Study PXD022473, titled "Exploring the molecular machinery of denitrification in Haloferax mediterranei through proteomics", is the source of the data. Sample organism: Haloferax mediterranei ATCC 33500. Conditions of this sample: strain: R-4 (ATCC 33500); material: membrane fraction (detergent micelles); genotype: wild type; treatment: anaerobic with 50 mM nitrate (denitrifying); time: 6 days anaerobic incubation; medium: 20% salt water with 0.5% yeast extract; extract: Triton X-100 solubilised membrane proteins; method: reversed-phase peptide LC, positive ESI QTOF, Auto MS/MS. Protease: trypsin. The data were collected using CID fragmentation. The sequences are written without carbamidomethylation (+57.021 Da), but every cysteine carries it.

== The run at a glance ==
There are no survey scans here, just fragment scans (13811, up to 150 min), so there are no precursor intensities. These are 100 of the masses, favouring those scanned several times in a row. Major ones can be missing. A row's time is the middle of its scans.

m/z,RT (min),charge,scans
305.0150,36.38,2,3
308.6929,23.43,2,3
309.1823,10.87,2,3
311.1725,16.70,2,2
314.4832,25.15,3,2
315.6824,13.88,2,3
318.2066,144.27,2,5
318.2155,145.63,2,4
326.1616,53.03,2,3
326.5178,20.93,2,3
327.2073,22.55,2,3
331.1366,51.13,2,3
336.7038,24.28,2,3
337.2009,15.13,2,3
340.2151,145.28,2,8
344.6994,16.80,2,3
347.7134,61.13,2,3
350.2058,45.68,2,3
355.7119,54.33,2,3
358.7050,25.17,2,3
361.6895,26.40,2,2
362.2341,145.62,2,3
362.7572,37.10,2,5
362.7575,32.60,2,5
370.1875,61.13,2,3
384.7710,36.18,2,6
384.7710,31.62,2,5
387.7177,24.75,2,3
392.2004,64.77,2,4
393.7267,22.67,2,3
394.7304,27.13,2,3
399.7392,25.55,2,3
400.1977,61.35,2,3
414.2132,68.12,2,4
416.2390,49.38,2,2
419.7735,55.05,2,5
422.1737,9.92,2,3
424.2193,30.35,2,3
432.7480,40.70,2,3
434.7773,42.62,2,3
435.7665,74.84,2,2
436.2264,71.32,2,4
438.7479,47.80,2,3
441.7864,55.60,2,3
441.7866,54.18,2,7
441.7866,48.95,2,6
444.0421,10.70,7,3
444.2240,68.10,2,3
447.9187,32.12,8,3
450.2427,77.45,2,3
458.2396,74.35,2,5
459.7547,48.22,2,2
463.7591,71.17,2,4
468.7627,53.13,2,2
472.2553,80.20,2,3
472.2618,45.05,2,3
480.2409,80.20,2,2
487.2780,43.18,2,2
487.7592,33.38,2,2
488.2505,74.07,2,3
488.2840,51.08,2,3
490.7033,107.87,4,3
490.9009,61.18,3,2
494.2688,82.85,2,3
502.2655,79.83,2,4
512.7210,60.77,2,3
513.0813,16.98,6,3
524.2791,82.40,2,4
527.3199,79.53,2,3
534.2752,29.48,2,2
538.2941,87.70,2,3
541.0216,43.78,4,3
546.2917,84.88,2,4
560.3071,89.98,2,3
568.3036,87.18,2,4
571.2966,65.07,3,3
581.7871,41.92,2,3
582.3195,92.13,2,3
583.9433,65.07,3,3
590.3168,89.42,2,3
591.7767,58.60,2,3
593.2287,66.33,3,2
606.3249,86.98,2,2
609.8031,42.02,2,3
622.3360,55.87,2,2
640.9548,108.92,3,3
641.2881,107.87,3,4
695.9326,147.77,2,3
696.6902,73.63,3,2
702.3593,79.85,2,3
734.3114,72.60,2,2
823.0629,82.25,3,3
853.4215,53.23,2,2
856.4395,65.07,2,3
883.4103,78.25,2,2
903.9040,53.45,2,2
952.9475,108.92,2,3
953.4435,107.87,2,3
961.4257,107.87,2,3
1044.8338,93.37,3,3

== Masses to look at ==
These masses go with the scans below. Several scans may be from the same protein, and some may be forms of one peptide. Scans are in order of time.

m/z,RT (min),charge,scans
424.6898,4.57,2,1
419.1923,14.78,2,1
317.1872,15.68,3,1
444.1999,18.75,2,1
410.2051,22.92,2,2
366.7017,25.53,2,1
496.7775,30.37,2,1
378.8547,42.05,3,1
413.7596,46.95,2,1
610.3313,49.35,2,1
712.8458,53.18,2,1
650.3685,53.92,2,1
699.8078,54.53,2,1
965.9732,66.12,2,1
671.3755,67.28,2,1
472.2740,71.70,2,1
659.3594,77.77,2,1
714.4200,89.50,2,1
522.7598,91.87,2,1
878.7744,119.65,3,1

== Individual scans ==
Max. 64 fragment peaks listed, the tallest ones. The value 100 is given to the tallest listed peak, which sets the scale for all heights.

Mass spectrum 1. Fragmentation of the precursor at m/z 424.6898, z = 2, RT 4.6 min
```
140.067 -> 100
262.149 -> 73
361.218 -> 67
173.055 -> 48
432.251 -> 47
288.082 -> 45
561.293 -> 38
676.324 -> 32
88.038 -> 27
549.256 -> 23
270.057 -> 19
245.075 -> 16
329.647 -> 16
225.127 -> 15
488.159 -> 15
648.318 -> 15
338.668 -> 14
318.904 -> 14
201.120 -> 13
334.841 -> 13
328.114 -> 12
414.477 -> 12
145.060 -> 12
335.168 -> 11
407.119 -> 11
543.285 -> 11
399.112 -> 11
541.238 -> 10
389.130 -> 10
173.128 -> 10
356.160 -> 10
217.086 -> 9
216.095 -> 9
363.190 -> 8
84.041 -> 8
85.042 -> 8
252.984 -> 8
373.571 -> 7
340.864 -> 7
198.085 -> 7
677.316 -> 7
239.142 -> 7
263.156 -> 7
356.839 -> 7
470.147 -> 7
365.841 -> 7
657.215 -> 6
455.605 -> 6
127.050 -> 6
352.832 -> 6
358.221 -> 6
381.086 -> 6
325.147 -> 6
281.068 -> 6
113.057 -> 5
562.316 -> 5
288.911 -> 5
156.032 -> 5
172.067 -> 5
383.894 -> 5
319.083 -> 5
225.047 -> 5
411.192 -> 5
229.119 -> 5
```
Explained peaks: {"262.149": "y2+", "361.218": "y3+", "432.251": "y4+", "561.293": "y5+", "676.324": "y6+", "338.668": "y6++", "173.055": "b2+", "288.082": "b3+", "488.159": "b5+", "543.285": "y5-H2O+", "399.112": "b4-H2O+", "470.147": "b5-H2O+", "88.038": "a1+", "145.060": "a2+", "245.075": "internal-DE"}
Top candidate: DGDEAVSR, 98%
Source protein: DUF7313 domain-containing protein (HFX_0807, I3R2S0)

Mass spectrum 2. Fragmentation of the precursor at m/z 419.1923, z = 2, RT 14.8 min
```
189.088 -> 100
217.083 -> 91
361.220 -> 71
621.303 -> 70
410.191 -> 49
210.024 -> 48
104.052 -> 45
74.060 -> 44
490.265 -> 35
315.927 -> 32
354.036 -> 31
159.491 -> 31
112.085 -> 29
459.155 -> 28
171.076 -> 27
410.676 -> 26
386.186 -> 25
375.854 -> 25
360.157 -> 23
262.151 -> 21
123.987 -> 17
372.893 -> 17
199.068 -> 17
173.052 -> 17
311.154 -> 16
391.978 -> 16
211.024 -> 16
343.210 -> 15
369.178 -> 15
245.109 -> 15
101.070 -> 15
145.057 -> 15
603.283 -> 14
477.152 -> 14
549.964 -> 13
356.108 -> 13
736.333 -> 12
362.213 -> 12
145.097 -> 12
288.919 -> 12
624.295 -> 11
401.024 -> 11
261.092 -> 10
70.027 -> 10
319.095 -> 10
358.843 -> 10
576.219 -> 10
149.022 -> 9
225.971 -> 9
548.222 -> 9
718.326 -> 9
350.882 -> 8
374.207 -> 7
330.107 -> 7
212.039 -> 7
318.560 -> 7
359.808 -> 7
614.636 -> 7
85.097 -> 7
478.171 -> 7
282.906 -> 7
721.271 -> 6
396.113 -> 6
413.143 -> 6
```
Explained peaks: {"262.151": "y2+", "361.220": "y3+", "490.265": "y4+", "621.303": "y5+", "311.154": "y5++", "736.333": "y6+", "217.083": "b2+", "343.210": "y3-H2O+", "603.283": "y5-H2O+", "718.326": "y6-H2O+", "360.157": "y6-NH3++", "199.068": "b2-H2O+", "330.107": "b3-H2O+", "459.155": "b4-H2O+", "74.060": "a1+", "189.088": "a2+", "410.191": "parent-H2O++", "410.676": "parent-NH3++", "261.092": "internal-ME", "104.052": "imm(M)"}
Top candidate: TDMEVSR, 99%
Source protein: Large ribosomal subunit protein eL39 (rpl39E, I3R0V8)

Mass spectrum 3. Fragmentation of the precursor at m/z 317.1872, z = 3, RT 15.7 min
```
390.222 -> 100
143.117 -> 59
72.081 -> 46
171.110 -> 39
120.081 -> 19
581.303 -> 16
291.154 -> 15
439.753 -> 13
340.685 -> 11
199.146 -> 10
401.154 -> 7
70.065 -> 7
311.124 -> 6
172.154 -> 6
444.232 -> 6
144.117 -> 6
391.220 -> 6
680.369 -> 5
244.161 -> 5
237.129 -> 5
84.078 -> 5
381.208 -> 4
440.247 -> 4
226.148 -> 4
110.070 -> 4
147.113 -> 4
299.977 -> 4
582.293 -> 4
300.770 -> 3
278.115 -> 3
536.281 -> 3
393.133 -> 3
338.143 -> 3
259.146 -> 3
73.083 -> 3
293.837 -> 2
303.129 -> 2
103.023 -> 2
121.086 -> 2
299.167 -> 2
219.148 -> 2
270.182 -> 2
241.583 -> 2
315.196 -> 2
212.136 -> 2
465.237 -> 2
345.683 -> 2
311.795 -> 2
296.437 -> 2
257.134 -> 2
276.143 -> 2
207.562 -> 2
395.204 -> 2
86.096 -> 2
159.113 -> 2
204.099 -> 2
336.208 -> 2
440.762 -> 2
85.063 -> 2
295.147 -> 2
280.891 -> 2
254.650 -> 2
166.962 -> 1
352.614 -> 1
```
Explained peaks: {"147.113": "y1+", "244.161": "y2+", "315.196": "y3+", "581.303": "y5+", "291.154": "y5++", "680.369": "y6+", "340.685": "y6++", "390.222": "y7++", "439.753": "y8++", "171.110": "b2+", "270.182": "b3+", "143.117": "a2+", "338.143": "internal-HEA", "70.065": "imm(P)", "72.081": "imm(V)", "110.070": "imm(H)", "73.083": "imm(V) isotope"}
Top candidate: AVVVHEAPK, 99%
Source protein: 2-oxoisovalerate dehydrogenase (pdhB1, I3R8Q7)

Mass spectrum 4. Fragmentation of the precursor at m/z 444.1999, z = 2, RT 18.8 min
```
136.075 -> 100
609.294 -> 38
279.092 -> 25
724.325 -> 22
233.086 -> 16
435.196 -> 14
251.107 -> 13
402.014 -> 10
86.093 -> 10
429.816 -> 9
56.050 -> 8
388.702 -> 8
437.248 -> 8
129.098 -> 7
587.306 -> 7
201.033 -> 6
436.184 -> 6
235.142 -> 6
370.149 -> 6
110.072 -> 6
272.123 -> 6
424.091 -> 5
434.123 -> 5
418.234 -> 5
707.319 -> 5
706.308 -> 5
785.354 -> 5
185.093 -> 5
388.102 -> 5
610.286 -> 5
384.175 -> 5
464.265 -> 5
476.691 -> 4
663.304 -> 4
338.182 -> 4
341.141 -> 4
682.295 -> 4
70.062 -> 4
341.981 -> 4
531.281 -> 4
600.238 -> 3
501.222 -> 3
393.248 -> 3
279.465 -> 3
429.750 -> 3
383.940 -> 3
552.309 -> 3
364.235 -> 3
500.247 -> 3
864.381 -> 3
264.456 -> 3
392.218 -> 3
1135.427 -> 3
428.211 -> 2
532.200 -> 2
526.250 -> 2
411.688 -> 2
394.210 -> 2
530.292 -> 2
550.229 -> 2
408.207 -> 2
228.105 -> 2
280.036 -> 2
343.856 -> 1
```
Explained peaks: {"338.182": "y2+", "437.248": "y3+", "609.294": "y5+", "724.325": "y6+", "279.092": "b2+", "706.308": "y6-H2O+", "532.200": "b5-H2O+", "251.107": "a2+", "435.196": "parent-H2O++", "272.123": "internal-GDV", "136.075": "imm(Y)"}
Top candidate: YDGDVYR, 85%
Source protein: DUF7979 domain-containing protein (HFX_0776, I3R2N9)

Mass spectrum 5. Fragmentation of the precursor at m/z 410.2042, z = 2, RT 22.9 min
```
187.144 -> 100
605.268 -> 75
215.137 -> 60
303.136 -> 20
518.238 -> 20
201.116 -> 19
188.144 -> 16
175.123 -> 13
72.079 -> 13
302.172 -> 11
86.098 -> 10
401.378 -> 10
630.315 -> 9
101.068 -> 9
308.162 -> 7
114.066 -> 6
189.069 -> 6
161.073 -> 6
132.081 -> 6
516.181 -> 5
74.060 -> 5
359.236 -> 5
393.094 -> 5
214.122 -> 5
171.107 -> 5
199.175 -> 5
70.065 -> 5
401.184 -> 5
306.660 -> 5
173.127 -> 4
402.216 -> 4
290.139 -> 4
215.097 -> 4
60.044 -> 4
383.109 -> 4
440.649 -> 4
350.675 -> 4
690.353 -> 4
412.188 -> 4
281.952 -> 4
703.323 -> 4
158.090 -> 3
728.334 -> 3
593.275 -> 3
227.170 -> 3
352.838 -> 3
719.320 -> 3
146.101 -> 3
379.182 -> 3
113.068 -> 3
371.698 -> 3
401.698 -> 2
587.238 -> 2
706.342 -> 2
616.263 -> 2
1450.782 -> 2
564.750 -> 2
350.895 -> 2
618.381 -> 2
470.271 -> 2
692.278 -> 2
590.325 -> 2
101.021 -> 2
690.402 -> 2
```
Explained peaks: no ion series assigned
Top candidate: unidentified

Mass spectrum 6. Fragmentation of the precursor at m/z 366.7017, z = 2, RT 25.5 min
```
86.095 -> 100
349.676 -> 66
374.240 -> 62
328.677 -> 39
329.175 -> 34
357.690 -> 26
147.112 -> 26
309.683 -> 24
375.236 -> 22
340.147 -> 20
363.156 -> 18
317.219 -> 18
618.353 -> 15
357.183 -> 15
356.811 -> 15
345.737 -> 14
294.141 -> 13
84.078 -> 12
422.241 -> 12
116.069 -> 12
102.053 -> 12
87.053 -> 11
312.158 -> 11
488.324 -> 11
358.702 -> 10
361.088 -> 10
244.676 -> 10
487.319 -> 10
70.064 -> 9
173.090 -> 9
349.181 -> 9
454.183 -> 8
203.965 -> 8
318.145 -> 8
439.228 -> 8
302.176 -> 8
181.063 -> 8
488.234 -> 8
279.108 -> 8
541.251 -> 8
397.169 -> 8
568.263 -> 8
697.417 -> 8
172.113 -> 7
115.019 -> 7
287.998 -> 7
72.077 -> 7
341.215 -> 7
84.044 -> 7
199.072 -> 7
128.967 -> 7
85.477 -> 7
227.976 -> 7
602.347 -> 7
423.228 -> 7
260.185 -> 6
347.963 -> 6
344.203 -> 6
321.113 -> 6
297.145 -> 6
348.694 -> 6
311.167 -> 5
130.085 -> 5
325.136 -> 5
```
Explained peaks: {"147.112": "y1+", "317.219": "y3+", "374.240": "y4+", "487.319": "y5+", "602.347": "y6+", "130.085": "y1-NH3+", "340.147": "b3-H2O+", "397.169": "b4-H2O+", "454.183": "b5-H2O+", "102.053": "a1+", "357.690": "parent-NH3++", "341.215": "internal-LGGL", "84.044": "imm(E-H2O)", "86.095": "imm(L/I)"}
Top candidate: EDLGGLK isolated at M+1, 85%
Source protein: Alpha/beta hydrolase (HFX_1650, I3R546)

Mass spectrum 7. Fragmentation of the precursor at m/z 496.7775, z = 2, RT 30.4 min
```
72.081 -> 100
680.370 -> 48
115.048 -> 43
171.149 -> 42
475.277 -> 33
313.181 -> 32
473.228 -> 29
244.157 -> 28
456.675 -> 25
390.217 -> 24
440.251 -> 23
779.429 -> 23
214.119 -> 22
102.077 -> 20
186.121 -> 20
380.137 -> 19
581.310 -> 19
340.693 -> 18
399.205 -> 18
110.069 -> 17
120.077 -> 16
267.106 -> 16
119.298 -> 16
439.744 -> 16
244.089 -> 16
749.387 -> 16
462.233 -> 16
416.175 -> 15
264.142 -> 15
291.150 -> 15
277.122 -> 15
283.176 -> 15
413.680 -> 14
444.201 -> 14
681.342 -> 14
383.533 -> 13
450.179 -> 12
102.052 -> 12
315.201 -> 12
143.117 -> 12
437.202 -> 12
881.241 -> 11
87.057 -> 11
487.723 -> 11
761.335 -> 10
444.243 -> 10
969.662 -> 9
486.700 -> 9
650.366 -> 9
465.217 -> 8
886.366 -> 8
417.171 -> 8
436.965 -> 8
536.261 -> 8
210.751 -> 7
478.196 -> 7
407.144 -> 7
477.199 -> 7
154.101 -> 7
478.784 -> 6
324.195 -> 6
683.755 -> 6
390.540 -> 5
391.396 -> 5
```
Relative to scan 3, the neutral mass is about 43.00 Da heavier. The peaks in common include scan 3's y3+, y5+, y5++, y6+, y6++ and y7++. Shifted by that mass: that scan's b3+ to 313.181.
Explained peaks: {"315.201": "y3+", "444.243": "y4+", "581.310": "y5+", "291.150": "y5++", "680.370": "y6+", "340.693": "y6++", "779.429": "y7+", "390.217": "y7++", "115.048": "b1+", "214.119": "b2+", "313.181": "b3+", "749.387": "b7+", "186.121": "a2+", "72.081": "imm(V)", "110.069": "imm(H)"}
Top candidate: (carb)-AVVVHEAPK, 80%
Source protein: 2-oxoisovalerate dehydrogenase (pdhB1, I3R8Q7), if the peptide is right

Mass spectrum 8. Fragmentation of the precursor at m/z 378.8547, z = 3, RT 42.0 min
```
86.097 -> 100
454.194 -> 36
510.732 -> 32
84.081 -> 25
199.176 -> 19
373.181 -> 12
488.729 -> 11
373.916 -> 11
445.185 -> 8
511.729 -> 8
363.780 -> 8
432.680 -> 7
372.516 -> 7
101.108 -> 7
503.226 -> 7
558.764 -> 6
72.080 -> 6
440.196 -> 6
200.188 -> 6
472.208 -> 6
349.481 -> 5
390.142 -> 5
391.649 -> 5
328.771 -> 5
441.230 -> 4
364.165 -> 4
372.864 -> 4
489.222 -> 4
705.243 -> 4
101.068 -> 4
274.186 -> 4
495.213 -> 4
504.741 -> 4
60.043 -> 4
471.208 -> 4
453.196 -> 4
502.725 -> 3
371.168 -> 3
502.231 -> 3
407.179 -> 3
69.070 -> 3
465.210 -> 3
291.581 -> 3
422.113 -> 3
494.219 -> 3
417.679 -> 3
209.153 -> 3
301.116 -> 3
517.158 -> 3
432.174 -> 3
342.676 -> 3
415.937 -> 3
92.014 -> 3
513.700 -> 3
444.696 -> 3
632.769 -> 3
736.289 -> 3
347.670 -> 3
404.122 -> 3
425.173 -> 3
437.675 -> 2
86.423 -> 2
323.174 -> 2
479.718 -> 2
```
Explained peaks: no ion series assigned
Top candidate: none found

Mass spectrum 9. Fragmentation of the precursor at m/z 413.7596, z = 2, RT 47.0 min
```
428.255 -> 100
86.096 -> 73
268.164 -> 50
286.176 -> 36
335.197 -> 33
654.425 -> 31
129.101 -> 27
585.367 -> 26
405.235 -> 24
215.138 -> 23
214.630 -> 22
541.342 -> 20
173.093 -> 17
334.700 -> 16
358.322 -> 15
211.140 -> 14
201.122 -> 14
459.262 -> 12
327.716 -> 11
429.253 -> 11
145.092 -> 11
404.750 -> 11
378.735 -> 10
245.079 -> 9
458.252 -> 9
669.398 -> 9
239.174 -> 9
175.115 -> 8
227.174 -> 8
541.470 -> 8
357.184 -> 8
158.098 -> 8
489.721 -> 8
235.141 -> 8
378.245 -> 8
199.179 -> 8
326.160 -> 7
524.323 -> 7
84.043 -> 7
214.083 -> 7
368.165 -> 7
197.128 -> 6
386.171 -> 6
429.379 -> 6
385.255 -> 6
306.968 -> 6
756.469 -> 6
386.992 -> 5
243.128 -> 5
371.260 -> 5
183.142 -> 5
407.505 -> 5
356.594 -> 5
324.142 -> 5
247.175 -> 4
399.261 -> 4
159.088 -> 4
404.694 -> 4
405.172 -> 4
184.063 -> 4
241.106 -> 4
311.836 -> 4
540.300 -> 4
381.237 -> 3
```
Explained peaks: {"428.255": "y4+", "541.342": "y5+", "654.425": "y6+", "327.716": "y6++", "378.245": "y7++", "173.093": "b2+", "286.176": "b3+", "399.261": "b4+", "524.323": "y5-NH3+", "268.164": "b3-H2O+", "404.750": "parent-H2O++", "197.128": "internal-TI-H2O", "199.179": "internal-IL-CO", "215.138": "internal-TI", "227.174": "internal-IL", "86.096": "imm(L/I)"}
Top candidate: ATILPGVR, 95%
Source protein: Acetyltransferase (maa, I3R5E6)

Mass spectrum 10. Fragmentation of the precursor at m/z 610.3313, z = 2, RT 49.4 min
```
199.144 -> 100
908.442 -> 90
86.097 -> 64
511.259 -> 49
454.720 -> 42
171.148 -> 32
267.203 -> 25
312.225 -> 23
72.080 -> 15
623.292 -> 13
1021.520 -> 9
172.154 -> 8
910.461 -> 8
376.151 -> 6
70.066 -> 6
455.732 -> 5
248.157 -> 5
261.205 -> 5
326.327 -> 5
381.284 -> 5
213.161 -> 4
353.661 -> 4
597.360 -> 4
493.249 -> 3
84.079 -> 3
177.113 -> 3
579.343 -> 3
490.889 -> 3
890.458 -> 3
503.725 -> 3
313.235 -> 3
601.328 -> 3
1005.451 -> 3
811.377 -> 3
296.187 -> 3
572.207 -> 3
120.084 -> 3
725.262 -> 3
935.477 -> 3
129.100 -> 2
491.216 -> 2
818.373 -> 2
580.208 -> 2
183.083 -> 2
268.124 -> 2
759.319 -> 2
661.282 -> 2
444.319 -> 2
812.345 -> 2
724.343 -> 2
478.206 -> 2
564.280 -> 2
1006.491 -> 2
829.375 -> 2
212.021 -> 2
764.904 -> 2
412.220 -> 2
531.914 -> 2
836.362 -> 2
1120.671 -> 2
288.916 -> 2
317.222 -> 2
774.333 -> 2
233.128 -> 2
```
Explained peaks: {"248.157": "y2+", "623.292": "y5+", "724.343": "y6+", "811.377": "y7+", "908.442": "y8+", "454.720": "y8++", "1021.520": "y9+", "511.259": "y9++", "199.144": "b2+", "312.225": "b3+", "597.360": "b6+", "129.100": "y1-H2O+", "579.343": "b6-H2O+", "171.148": "a2+", "601.328": "parent-H2O++", "661.282": "internal-PSTPYD", "70.066": "imm(P)", "72.080": "imm(V)", "84.079": "imm(K-NH3)", "86.097": "imm(L/I)"}
Top candidate: VVIPSTPYDTK, 99%
Source protein: 2-oxoisovalerate dehydrogenase (pdhB1, I3R8Q7)

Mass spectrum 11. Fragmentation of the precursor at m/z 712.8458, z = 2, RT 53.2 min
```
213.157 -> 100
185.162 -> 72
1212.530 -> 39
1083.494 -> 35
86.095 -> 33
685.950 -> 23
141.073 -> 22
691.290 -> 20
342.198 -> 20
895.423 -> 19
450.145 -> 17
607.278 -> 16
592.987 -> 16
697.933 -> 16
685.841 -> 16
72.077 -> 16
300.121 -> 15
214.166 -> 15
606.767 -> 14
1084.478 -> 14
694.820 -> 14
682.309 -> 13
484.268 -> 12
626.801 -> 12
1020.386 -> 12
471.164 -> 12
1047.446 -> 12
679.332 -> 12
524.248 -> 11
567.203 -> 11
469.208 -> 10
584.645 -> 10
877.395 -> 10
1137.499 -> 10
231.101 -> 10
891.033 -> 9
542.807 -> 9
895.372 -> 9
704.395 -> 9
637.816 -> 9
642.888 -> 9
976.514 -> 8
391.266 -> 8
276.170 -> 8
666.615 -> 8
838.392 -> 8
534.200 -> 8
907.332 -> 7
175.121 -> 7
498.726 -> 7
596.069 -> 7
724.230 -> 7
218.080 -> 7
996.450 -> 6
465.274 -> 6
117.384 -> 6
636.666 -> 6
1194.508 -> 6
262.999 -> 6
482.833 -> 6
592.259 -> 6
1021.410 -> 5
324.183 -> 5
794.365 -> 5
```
Explained peaks: {"175.121": "y1+", "679.332": "y5+", "794.365": "y6+", "895.423": "y7+", "996.450": "y8+", "498.726": "y8++", "1083.494": "y9+", "1212.530": "y10+", "606.767": "y10++", "213.157": "b2+", "342.198": "b3+", "1137.499": "b10+", "877.395": "y7-H2O+", "1194.508": "y10-H2O+", "324.183": "b3-H2O+", "185.162": "a2+", "86.095": "imm(L/I)"}
Top candidate: LVESTTDDEFLR, 99%
Source protein: DUF92 domain-containing protein (HFX_2328, I3R705)

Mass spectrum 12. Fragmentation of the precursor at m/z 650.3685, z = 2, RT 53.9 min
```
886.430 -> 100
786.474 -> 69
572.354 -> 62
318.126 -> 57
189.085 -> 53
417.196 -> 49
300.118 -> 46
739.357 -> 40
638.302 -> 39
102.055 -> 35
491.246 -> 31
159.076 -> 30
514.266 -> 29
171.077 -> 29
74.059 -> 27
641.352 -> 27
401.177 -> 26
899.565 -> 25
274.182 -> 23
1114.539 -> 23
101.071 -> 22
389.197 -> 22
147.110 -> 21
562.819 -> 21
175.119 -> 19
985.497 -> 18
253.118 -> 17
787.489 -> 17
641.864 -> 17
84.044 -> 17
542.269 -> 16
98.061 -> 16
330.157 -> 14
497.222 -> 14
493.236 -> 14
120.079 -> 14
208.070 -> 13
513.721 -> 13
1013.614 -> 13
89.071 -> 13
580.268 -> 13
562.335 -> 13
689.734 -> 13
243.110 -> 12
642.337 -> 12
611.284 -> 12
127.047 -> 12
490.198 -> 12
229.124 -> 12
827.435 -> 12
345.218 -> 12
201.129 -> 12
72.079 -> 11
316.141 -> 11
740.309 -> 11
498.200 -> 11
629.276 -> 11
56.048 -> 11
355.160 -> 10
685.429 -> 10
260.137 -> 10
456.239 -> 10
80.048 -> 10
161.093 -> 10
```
Explained peaks: {"175.119": "y1+", "274.182": "y2+", "345.218": "y3+", "572.354": "y5+", "685.429": "y6+", "786.474": "y7+", "899.565": "y8+", "1013.614": "y9+", "159.076": "b2+", "401.177": "b4+", "514.266": "b5+", "562.335": "y10-H2O++", "562.819": "y10-NH3++", "641.864": "parent-NH3++", "72.079": "imm(V)", "74.059": "imm(T)", "84.044": "imm(Q-NH3)", "101.071": "imm(Q)"}
Top candidate: SAQNLTIVQAVR, 99%
Source protein: 2-oxoisovalerate dehydrogenase (pdhB1, I3R8Q7)

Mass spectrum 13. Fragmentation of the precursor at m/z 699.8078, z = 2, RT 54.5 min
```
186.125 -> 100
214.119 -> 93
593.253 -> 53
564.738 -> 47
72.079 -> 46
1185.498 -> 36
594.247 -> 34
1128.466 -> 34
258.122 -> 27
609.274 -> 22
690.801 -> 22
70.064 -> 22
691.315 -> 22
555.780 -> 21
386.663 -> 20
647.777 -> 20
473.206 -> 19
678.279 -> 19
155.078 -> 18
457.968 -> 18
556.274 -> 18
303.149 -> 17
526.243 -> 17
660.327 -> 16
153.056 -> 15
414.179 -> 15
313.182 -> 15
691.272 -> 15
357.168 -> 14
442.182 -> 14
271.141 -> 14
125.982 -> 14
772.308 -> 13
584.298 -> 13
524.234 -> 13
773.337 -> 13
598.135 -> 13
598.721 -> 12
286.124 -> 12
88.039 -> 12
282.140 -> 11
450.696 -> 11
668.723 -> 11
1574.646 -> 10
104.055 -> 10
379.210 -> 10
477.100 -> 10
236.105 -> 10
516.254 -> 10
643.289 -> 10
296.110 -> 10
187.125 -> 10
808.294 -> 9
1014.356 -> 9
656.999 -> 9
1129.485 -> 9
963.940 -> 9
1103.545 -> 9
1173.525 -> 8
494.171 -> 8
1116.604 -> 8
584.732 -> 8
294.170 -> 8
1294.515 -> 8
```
Explained peaks: {"379.210": "y3+", "609.274": "y5+", "386.663": "y6++", "450.696": "y7++", "1128.466": "y9+", "564.738": "y9++", "1185.498": "y10+", "593.253": "y10++", "214.119": "b2+", "271.141": "b3+", "442.182": "y7-NH3++", "584.732": "y10-NH3++", "773.337": "b7-NH3+", "186.125": "a2+", "690.801": "parent-H2O++", "286.124": "internal-GPM", "414.179": "internal-GPMQ", "70.064": "imm(P)", "72.079": "imm(V)", "88.039": "imm(D)", "104.055": "imm(M)"}
Top candidate: NVGPMQYDDFGR, 99%
Source protein: ABC transporter permease (oppC, I3R0P4)

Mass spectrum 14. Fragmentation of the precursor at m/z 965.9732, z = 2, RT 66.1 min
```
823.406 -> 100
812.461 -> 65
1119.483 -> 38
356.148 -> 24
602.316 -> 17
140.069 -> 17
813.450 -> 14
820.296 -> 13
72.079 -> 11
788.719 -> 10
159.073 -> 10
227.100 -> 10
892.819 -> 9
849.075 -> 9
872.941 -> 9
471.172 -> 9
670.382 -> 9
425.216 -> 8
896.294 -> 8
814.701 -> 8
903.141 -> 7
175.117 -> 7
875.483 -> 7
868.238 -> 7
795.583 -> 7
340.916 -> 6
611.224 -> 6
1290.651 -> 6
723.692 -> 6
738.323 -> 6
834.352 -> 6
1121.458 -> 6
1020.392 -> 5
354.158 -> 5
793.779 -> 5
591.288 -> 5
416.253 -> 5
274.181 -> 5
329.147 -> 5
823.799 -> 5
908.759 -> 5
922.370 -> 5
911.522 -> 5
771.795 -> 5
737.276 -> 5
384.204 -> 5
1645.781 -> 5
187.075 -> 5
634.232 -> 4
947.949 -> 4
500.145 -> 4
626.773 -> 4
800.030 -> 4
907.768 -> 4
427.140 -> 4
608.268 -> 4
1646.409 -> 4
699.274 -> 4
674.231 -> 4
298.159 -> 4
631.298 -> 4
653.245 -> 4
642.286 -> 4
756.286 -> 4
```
Explained peaks: {"175.117": "y1+", "274.181": "y2+", "416.253": "y4+", "602.316": "y6+", "812.461": "y8+", "911.522": "y9+", "1290.651": "y12+", "1645.781": "y15+", "823.406": "y15++", "872.941": "y16++", "187.075": "b2+", "756.286": "b7+", "1020.392": "b9+", "1119.483": "b10+", "159.073": "a2+", "227.100": "internal-PE", "329.147": "internal-GEAA", "471.172": "internal-PEED", "634.232": "internal-PEEDY", "72.079": "imm(V)"}
Top candidate: GEVPEEDYTVPIGEAAVR, 90%
Source protein: 2-oxoisovalerate dehydrogenase (pdhB1, I3R8Q7)

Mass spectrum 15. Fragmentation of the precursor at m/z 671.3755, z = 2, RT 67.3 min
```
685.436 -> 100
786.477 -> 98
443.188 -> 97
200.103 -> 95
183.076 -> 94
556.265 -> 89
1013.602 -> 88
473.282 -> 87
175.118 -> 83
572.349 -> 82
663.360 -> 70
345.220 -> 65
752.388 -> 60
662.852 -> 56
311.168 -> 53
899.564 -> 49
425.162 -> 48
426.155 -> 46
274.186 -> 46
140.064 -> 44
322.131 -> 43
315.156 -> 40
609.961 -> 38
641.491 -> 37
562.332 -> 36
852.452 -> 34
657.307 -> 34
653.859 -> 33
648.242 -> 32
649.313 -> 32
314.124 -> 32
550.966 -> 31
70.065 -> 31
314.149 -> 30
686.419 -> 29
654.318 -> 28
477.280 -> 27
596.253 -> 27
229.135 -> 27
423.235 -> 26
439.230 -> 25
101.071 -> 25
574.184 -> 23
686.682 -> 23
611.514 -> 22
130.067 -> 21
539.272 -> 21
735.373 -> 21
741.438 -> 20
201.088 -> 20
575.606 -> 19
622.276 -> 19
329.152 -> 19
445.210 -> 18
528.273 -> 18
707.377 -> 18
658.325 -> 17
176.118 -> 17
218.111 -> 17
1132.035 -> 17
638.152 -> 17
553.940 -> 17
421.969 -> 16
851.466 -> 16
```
Compared with scan 12, this peptide measures about 42.01 Da heavier. Shared peaks include that scan's y1+, y2+, y3+, y5+, y6+, y7+, y8+ and y9+. Moved by the same mass: that scan's b2+ to 201.088, b4+ to 443.188.
Explained peaks: {"175.118": "y1+", "274.186": "y2+", "345.220": "y3+", "473.282": "y4+", "572.349": "y5+", "685.436": "y6+", "786.477": "y7+", "899.564": "y8+", "1013.602": "y9+", "201.088": "b2+", "329.152": "b3+", "443.188": "b4+", "556.265": "b5+", "657.307": "b6+", "562.332": "y10-H2O++", "183.076": "b2-H2O+", "426.155": "b4-NH3+", "752.388": "b7-H2O+", "851.466": "b8-H2O+", "852.452": "b8-NH3+", "528.273": "a5+", "662.852": "parent-NH3++", "200.103": "internal-AQ", "101.071": "imm(Q)", "663.360": "parent-NH3++ isotope"}
Top candidate: (ac)-SAQNLTIVQAVR, 99%
Source protein: 2-oxoisovalerate dehydrogenase (pdhB1, I3R8Q7)

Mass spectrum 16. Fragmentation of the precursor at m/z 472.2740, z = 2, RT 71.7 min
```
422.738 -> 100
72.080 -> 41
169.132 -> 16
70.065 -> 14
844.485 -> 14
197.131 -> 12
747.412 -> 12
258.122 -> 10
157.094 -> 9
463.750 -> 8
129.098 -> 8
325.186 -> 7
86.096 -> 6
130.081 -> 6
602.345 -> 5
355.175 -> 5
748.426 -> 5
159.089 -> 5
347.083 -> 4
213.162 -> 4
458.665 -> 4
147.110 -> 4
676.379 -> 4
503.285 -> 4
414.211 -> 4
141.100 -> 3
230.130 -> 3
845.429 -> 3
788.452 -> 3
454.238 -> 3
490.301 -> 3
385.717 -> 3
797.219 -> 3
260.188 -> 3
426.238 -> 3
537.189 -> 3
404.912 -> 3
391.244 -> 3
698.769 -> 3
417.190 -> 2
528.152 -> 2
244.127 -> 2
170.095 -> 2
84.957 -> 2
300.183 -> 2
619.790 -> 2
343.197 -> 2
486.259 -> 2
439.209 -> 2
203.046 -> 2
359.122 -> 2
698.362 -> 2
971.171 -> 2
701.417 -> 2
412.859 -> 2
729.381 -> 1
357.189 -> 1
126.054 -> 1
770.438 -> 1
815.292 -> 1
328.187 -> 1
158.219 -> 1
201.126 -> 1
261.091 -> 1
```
Explained peaks: {"147.110": "y1+", "391.244": "y3+", "490.301": "y4+", "676.379": "y5+", "747.412": "y6+", "844.485": "y7+", "422.738": "y7++", "197.131": "b2+", "454.238": "b4+", "169.132": "a2+", "463.750": "parent-NH3++", "258.122": "internal-AW", "355.175": "internal-PAW", "357.189": "internal-AWV", "417.190": "internal-WVM", "698.362": "internal-PAWVML", "70.065": "imm(P)", "72.080": "imm(V)", "86.096": "imm(L/I)", "159.089": "imm(W)"}
Top candidate: VPAWVMLK, 95%
Source protein: Large ribosomal subunit protein eL39 (rpl39E, I3R0V8)

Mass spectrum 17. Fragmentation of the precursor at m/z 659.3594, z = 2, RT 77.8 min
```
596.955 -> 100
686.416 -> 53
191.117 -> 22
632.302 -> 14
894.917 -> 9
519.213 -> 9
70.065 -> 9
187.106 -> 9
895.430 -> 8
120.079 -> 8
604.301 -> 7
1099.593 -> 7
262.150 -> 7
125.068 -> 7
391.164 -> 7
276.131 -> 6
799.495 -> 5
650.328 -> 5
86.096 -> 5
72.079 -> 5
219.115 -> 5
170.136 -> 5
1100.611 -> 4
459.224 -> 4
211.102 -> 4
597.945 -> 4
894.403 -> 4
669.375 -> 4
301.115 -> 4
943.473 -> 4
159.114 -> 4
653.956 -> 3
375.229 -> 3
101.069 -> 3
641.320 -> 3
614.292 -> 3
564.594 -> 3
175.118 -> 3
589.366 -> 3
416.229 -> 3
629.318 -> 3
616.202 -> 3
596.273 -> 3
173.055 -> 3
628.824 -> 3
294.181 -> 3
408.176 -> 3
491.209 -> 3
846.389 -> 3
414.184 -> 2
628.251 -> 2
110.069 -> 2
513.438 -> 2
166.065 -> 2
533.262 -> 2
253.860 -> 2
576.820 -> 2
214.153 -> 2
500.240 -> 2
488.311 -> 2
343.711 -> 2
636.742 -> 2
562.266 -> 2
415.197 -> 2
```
Explained peaks: {"175.118": "y1+", "262.150": "y2+", "375.229": "y3+", "488.311": "y4+", "589.366": "y5+", "686.416": "y6+", "343.711": "y6++", "799.495": "y7+", "1099.593": "y10+", "219.115": "b2+", "276.131": "b3+", "391.164": "b4+", "519.213": "b5+", "632.302": "b6+", "943.473": "b9+", "669.375": "y6-NH3+", "614.292": "b6-H2O+", "191.117": "a2+", "604.301": "a6+", "173.055": "internal-GD", "301.115": "internal-GDQ", "70.065": "imm(P)", "86.096": "imm(L/I)", "101.069": "imm(Q)", "120.079": "imm(F)"}
Top candidate: AFGDQIPTLLSR, 99%
Source protein: ABC transporter permease (oppC, I3R0P4)

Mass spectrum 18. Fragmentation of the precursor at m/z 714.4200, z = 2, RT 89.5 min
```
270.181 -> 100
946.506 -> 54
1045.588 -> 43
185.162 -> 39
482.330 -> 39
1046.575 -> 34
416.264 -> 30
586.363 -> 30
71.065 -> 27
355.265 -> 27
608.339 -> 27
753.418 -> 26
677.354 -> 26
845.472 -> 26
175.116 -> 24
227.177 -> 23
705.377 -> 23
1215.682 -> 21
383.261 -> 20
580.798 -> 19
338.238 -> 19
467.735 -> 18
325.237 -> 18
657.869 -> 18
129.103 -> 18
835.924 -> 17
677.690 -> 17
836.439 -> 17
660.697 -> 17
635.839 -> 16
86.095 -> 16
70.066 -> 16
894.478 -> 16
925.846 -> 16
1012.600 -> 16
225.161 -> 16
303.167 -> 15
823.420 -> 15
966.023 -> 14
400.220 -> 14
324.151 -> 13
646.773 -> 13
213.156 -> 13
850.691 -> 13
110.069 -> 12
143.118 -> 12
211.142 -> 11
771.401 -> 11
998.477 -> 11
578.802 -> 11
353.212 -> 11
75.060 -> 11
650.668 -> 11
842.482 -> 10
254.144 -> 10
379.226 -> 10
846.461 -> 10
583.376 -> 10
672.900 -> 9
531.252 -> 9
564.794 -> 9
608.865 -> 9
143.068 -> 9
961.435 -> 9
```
Explained peaks: {"175.116": "y1+", "416.264": "y3+", "586.363": "y5+", "845.472": "y7+", "946.506": "y8+", "1045.588": "y9+", "1215.682": "y11+", "608.339": "y11++", "657.869": "y12++", "213.156": "b2+", "270.181": "b3+", "383.261": "b4+", "482.330": "b5+", "583.376": "b6+", "842.482": "b8+", "1012.600": "b10+", "185.162": "a2+", "355.265": "a4+", "86.095": "imm(L/I)"}
Top candidate: LVGLVTMQGILQR, 99%
Source protein: Inosine-5'-monophosphate dehydrogenase (guaB, I3R435)

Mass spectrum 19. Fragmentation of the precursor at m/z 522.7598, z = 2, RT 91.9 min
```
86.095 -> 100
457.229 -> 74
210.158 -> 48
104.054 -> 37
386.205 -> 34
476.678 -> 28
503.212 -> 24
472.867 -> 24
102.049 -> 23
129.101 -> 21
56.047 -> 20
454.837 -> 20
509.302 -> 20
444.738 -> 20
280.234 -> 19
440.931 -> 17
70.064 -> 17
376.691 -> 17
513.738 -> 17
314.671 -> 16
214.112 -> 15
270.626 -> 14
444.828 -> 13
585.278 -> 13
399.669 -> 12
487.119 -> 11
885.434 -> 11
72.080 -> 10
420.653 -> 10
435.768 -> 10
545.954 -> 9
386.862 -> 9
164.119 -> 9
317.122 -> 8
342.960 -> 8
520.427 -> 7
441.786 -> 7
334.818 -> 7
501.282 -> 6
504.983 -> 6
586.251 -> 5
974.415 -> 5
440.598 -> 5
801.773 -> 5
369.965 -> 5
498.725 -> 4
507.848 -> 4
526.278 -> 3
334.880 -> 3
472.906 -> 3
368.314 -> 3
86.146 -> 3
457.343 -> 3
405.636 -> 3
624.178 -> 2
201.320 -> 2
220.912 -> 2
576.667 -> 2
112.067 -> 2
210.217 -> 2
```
Explained peaks: no ion series assigned
Top candidate: no reliable match

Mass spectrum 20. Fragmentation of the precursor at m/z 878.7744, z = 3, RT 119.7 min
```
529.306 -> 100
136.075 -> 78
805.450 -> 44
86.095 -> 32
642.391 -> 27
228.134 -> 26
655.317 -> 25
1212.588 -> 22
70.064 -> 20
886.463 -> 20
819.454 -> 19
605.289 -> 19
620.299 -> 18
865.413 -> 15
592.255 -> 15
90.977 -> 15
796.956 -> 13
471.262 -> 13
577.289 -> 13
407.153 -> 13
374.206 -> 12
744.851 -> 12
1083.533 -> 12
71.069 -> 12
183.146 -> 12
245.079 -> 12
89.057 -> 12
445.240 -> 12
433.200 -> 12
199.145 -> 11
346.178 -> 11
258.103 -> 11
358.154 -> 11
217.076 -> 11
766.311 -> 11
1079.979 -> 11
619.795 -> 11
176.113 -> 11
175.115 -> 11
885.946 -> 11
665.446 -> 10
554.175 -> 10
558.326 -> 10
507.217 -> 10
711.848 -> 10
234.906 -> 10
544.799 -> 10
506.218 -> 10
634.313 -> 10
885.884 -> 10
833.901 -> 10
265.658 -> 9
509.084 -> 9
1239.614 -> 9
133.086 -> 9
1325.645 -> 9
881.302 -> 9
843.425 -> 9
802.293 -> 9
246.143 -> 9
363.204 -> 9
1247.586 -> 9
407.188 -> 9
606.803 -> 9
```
Explained peaks: {"529.306": "y5+", "642.391": "y6+", "805.450": "y7+", "1083.533": "y9+", "1212.588": "y10+", "606.803": "y10++", "228.134": "b3+", "506.218": "b5+", "605.289": "b6+", "865.413": "b8+", "374.206": "internal-YPL", "407.153": "internal-AGYD", "445.240": "internal-PLYA", "471.262": "internal-PYPL", "558.326": "internal-PLYAL", "70.064": "imm(P)", "86.095": "imm(L/I)", "136.075": "imm(Y)"}
Top candidate: VAGYDVPYPLYALEDYYLPSVAR, 90%
Source protein: 2-oxoisovalerate dehydrogenase (pdhB1, I3R8Q7)

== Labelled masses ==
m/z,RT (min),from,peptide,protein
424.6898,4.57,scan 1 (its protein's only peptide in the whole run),DGDEAVSR,DUF7313 domain-containing protein (I3R2S0) (rests on one peptide)
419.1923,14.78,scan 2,TDMEVSR,rpl39E
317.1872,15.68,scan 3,AVVVHEAPK,pdhB1
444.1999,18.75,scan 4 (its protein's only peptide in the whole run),YDGDVYR,DUF7979 domain-containing protein (I3R2N9) (rests on one peptide)
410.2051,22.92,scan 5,unlabelled,-
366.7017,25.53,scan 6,EDLGGLK isolated at M+1,Alpha/beta hydrolase (I3R546)
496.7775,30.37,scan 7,(carb)-AVVVHEAPK (uncertain),"pdhB1, if the peptide is right"
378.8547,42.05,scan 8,unlabelled,-
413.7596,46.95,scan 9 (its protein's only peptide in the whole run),ATILPGVR,maa (rests on one peptide)
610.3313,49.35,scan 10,VVIPSTPYDTK,pdhB1
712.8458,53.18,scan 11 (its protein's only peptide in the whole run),LVESTTDDEFLR,DUF92 domain-containing protein (I3R705) (rests on one peptide)
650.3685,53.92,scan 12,SAQNLTIVQAVR,pdhB1
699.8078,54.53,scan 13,NVGPMQYDDFGR,oppC
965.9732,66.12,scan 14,GEVPEEDYTVPIGEAAVR,pdhB1
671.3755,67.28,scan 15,(ac)-SAQNLTIVQAVR,pdhB1
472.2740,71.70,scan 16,VPAWVMLK,rpl39E
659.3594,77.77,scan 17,AFGDQIPTLLSR,oppC
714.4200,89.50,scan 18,LVGLVTMQGILQR,guaB
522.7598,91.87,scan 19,unlabelled,-
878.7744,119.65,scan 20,VAGYDVPYPLYALEDYYLPSVAR,pdhB1

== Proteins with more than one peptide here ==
- Scans 2 and 16: 2 peptides of Large ribosomal subunit protein eL39 (rpl39E, I3R0V8). These scans cover residues 22-36 of its 50 residues.
- Scans 3, 10, 12, 14, 15 and 20: 5 peptides of 2-oxoisovalerate dehydrogenase (pdhB1, I3R8Q7). These scans cover residues 2-13, 147-157, 184-201, 259-267 and 294-316 of its 327 residues. Scan 7 may belong here too.
- Scans 13 and 17: 2 peptides of ABC transporter permease (oppC, I3R0P4). These scans cover residues 66-77 and 222-233 of its 479 residues.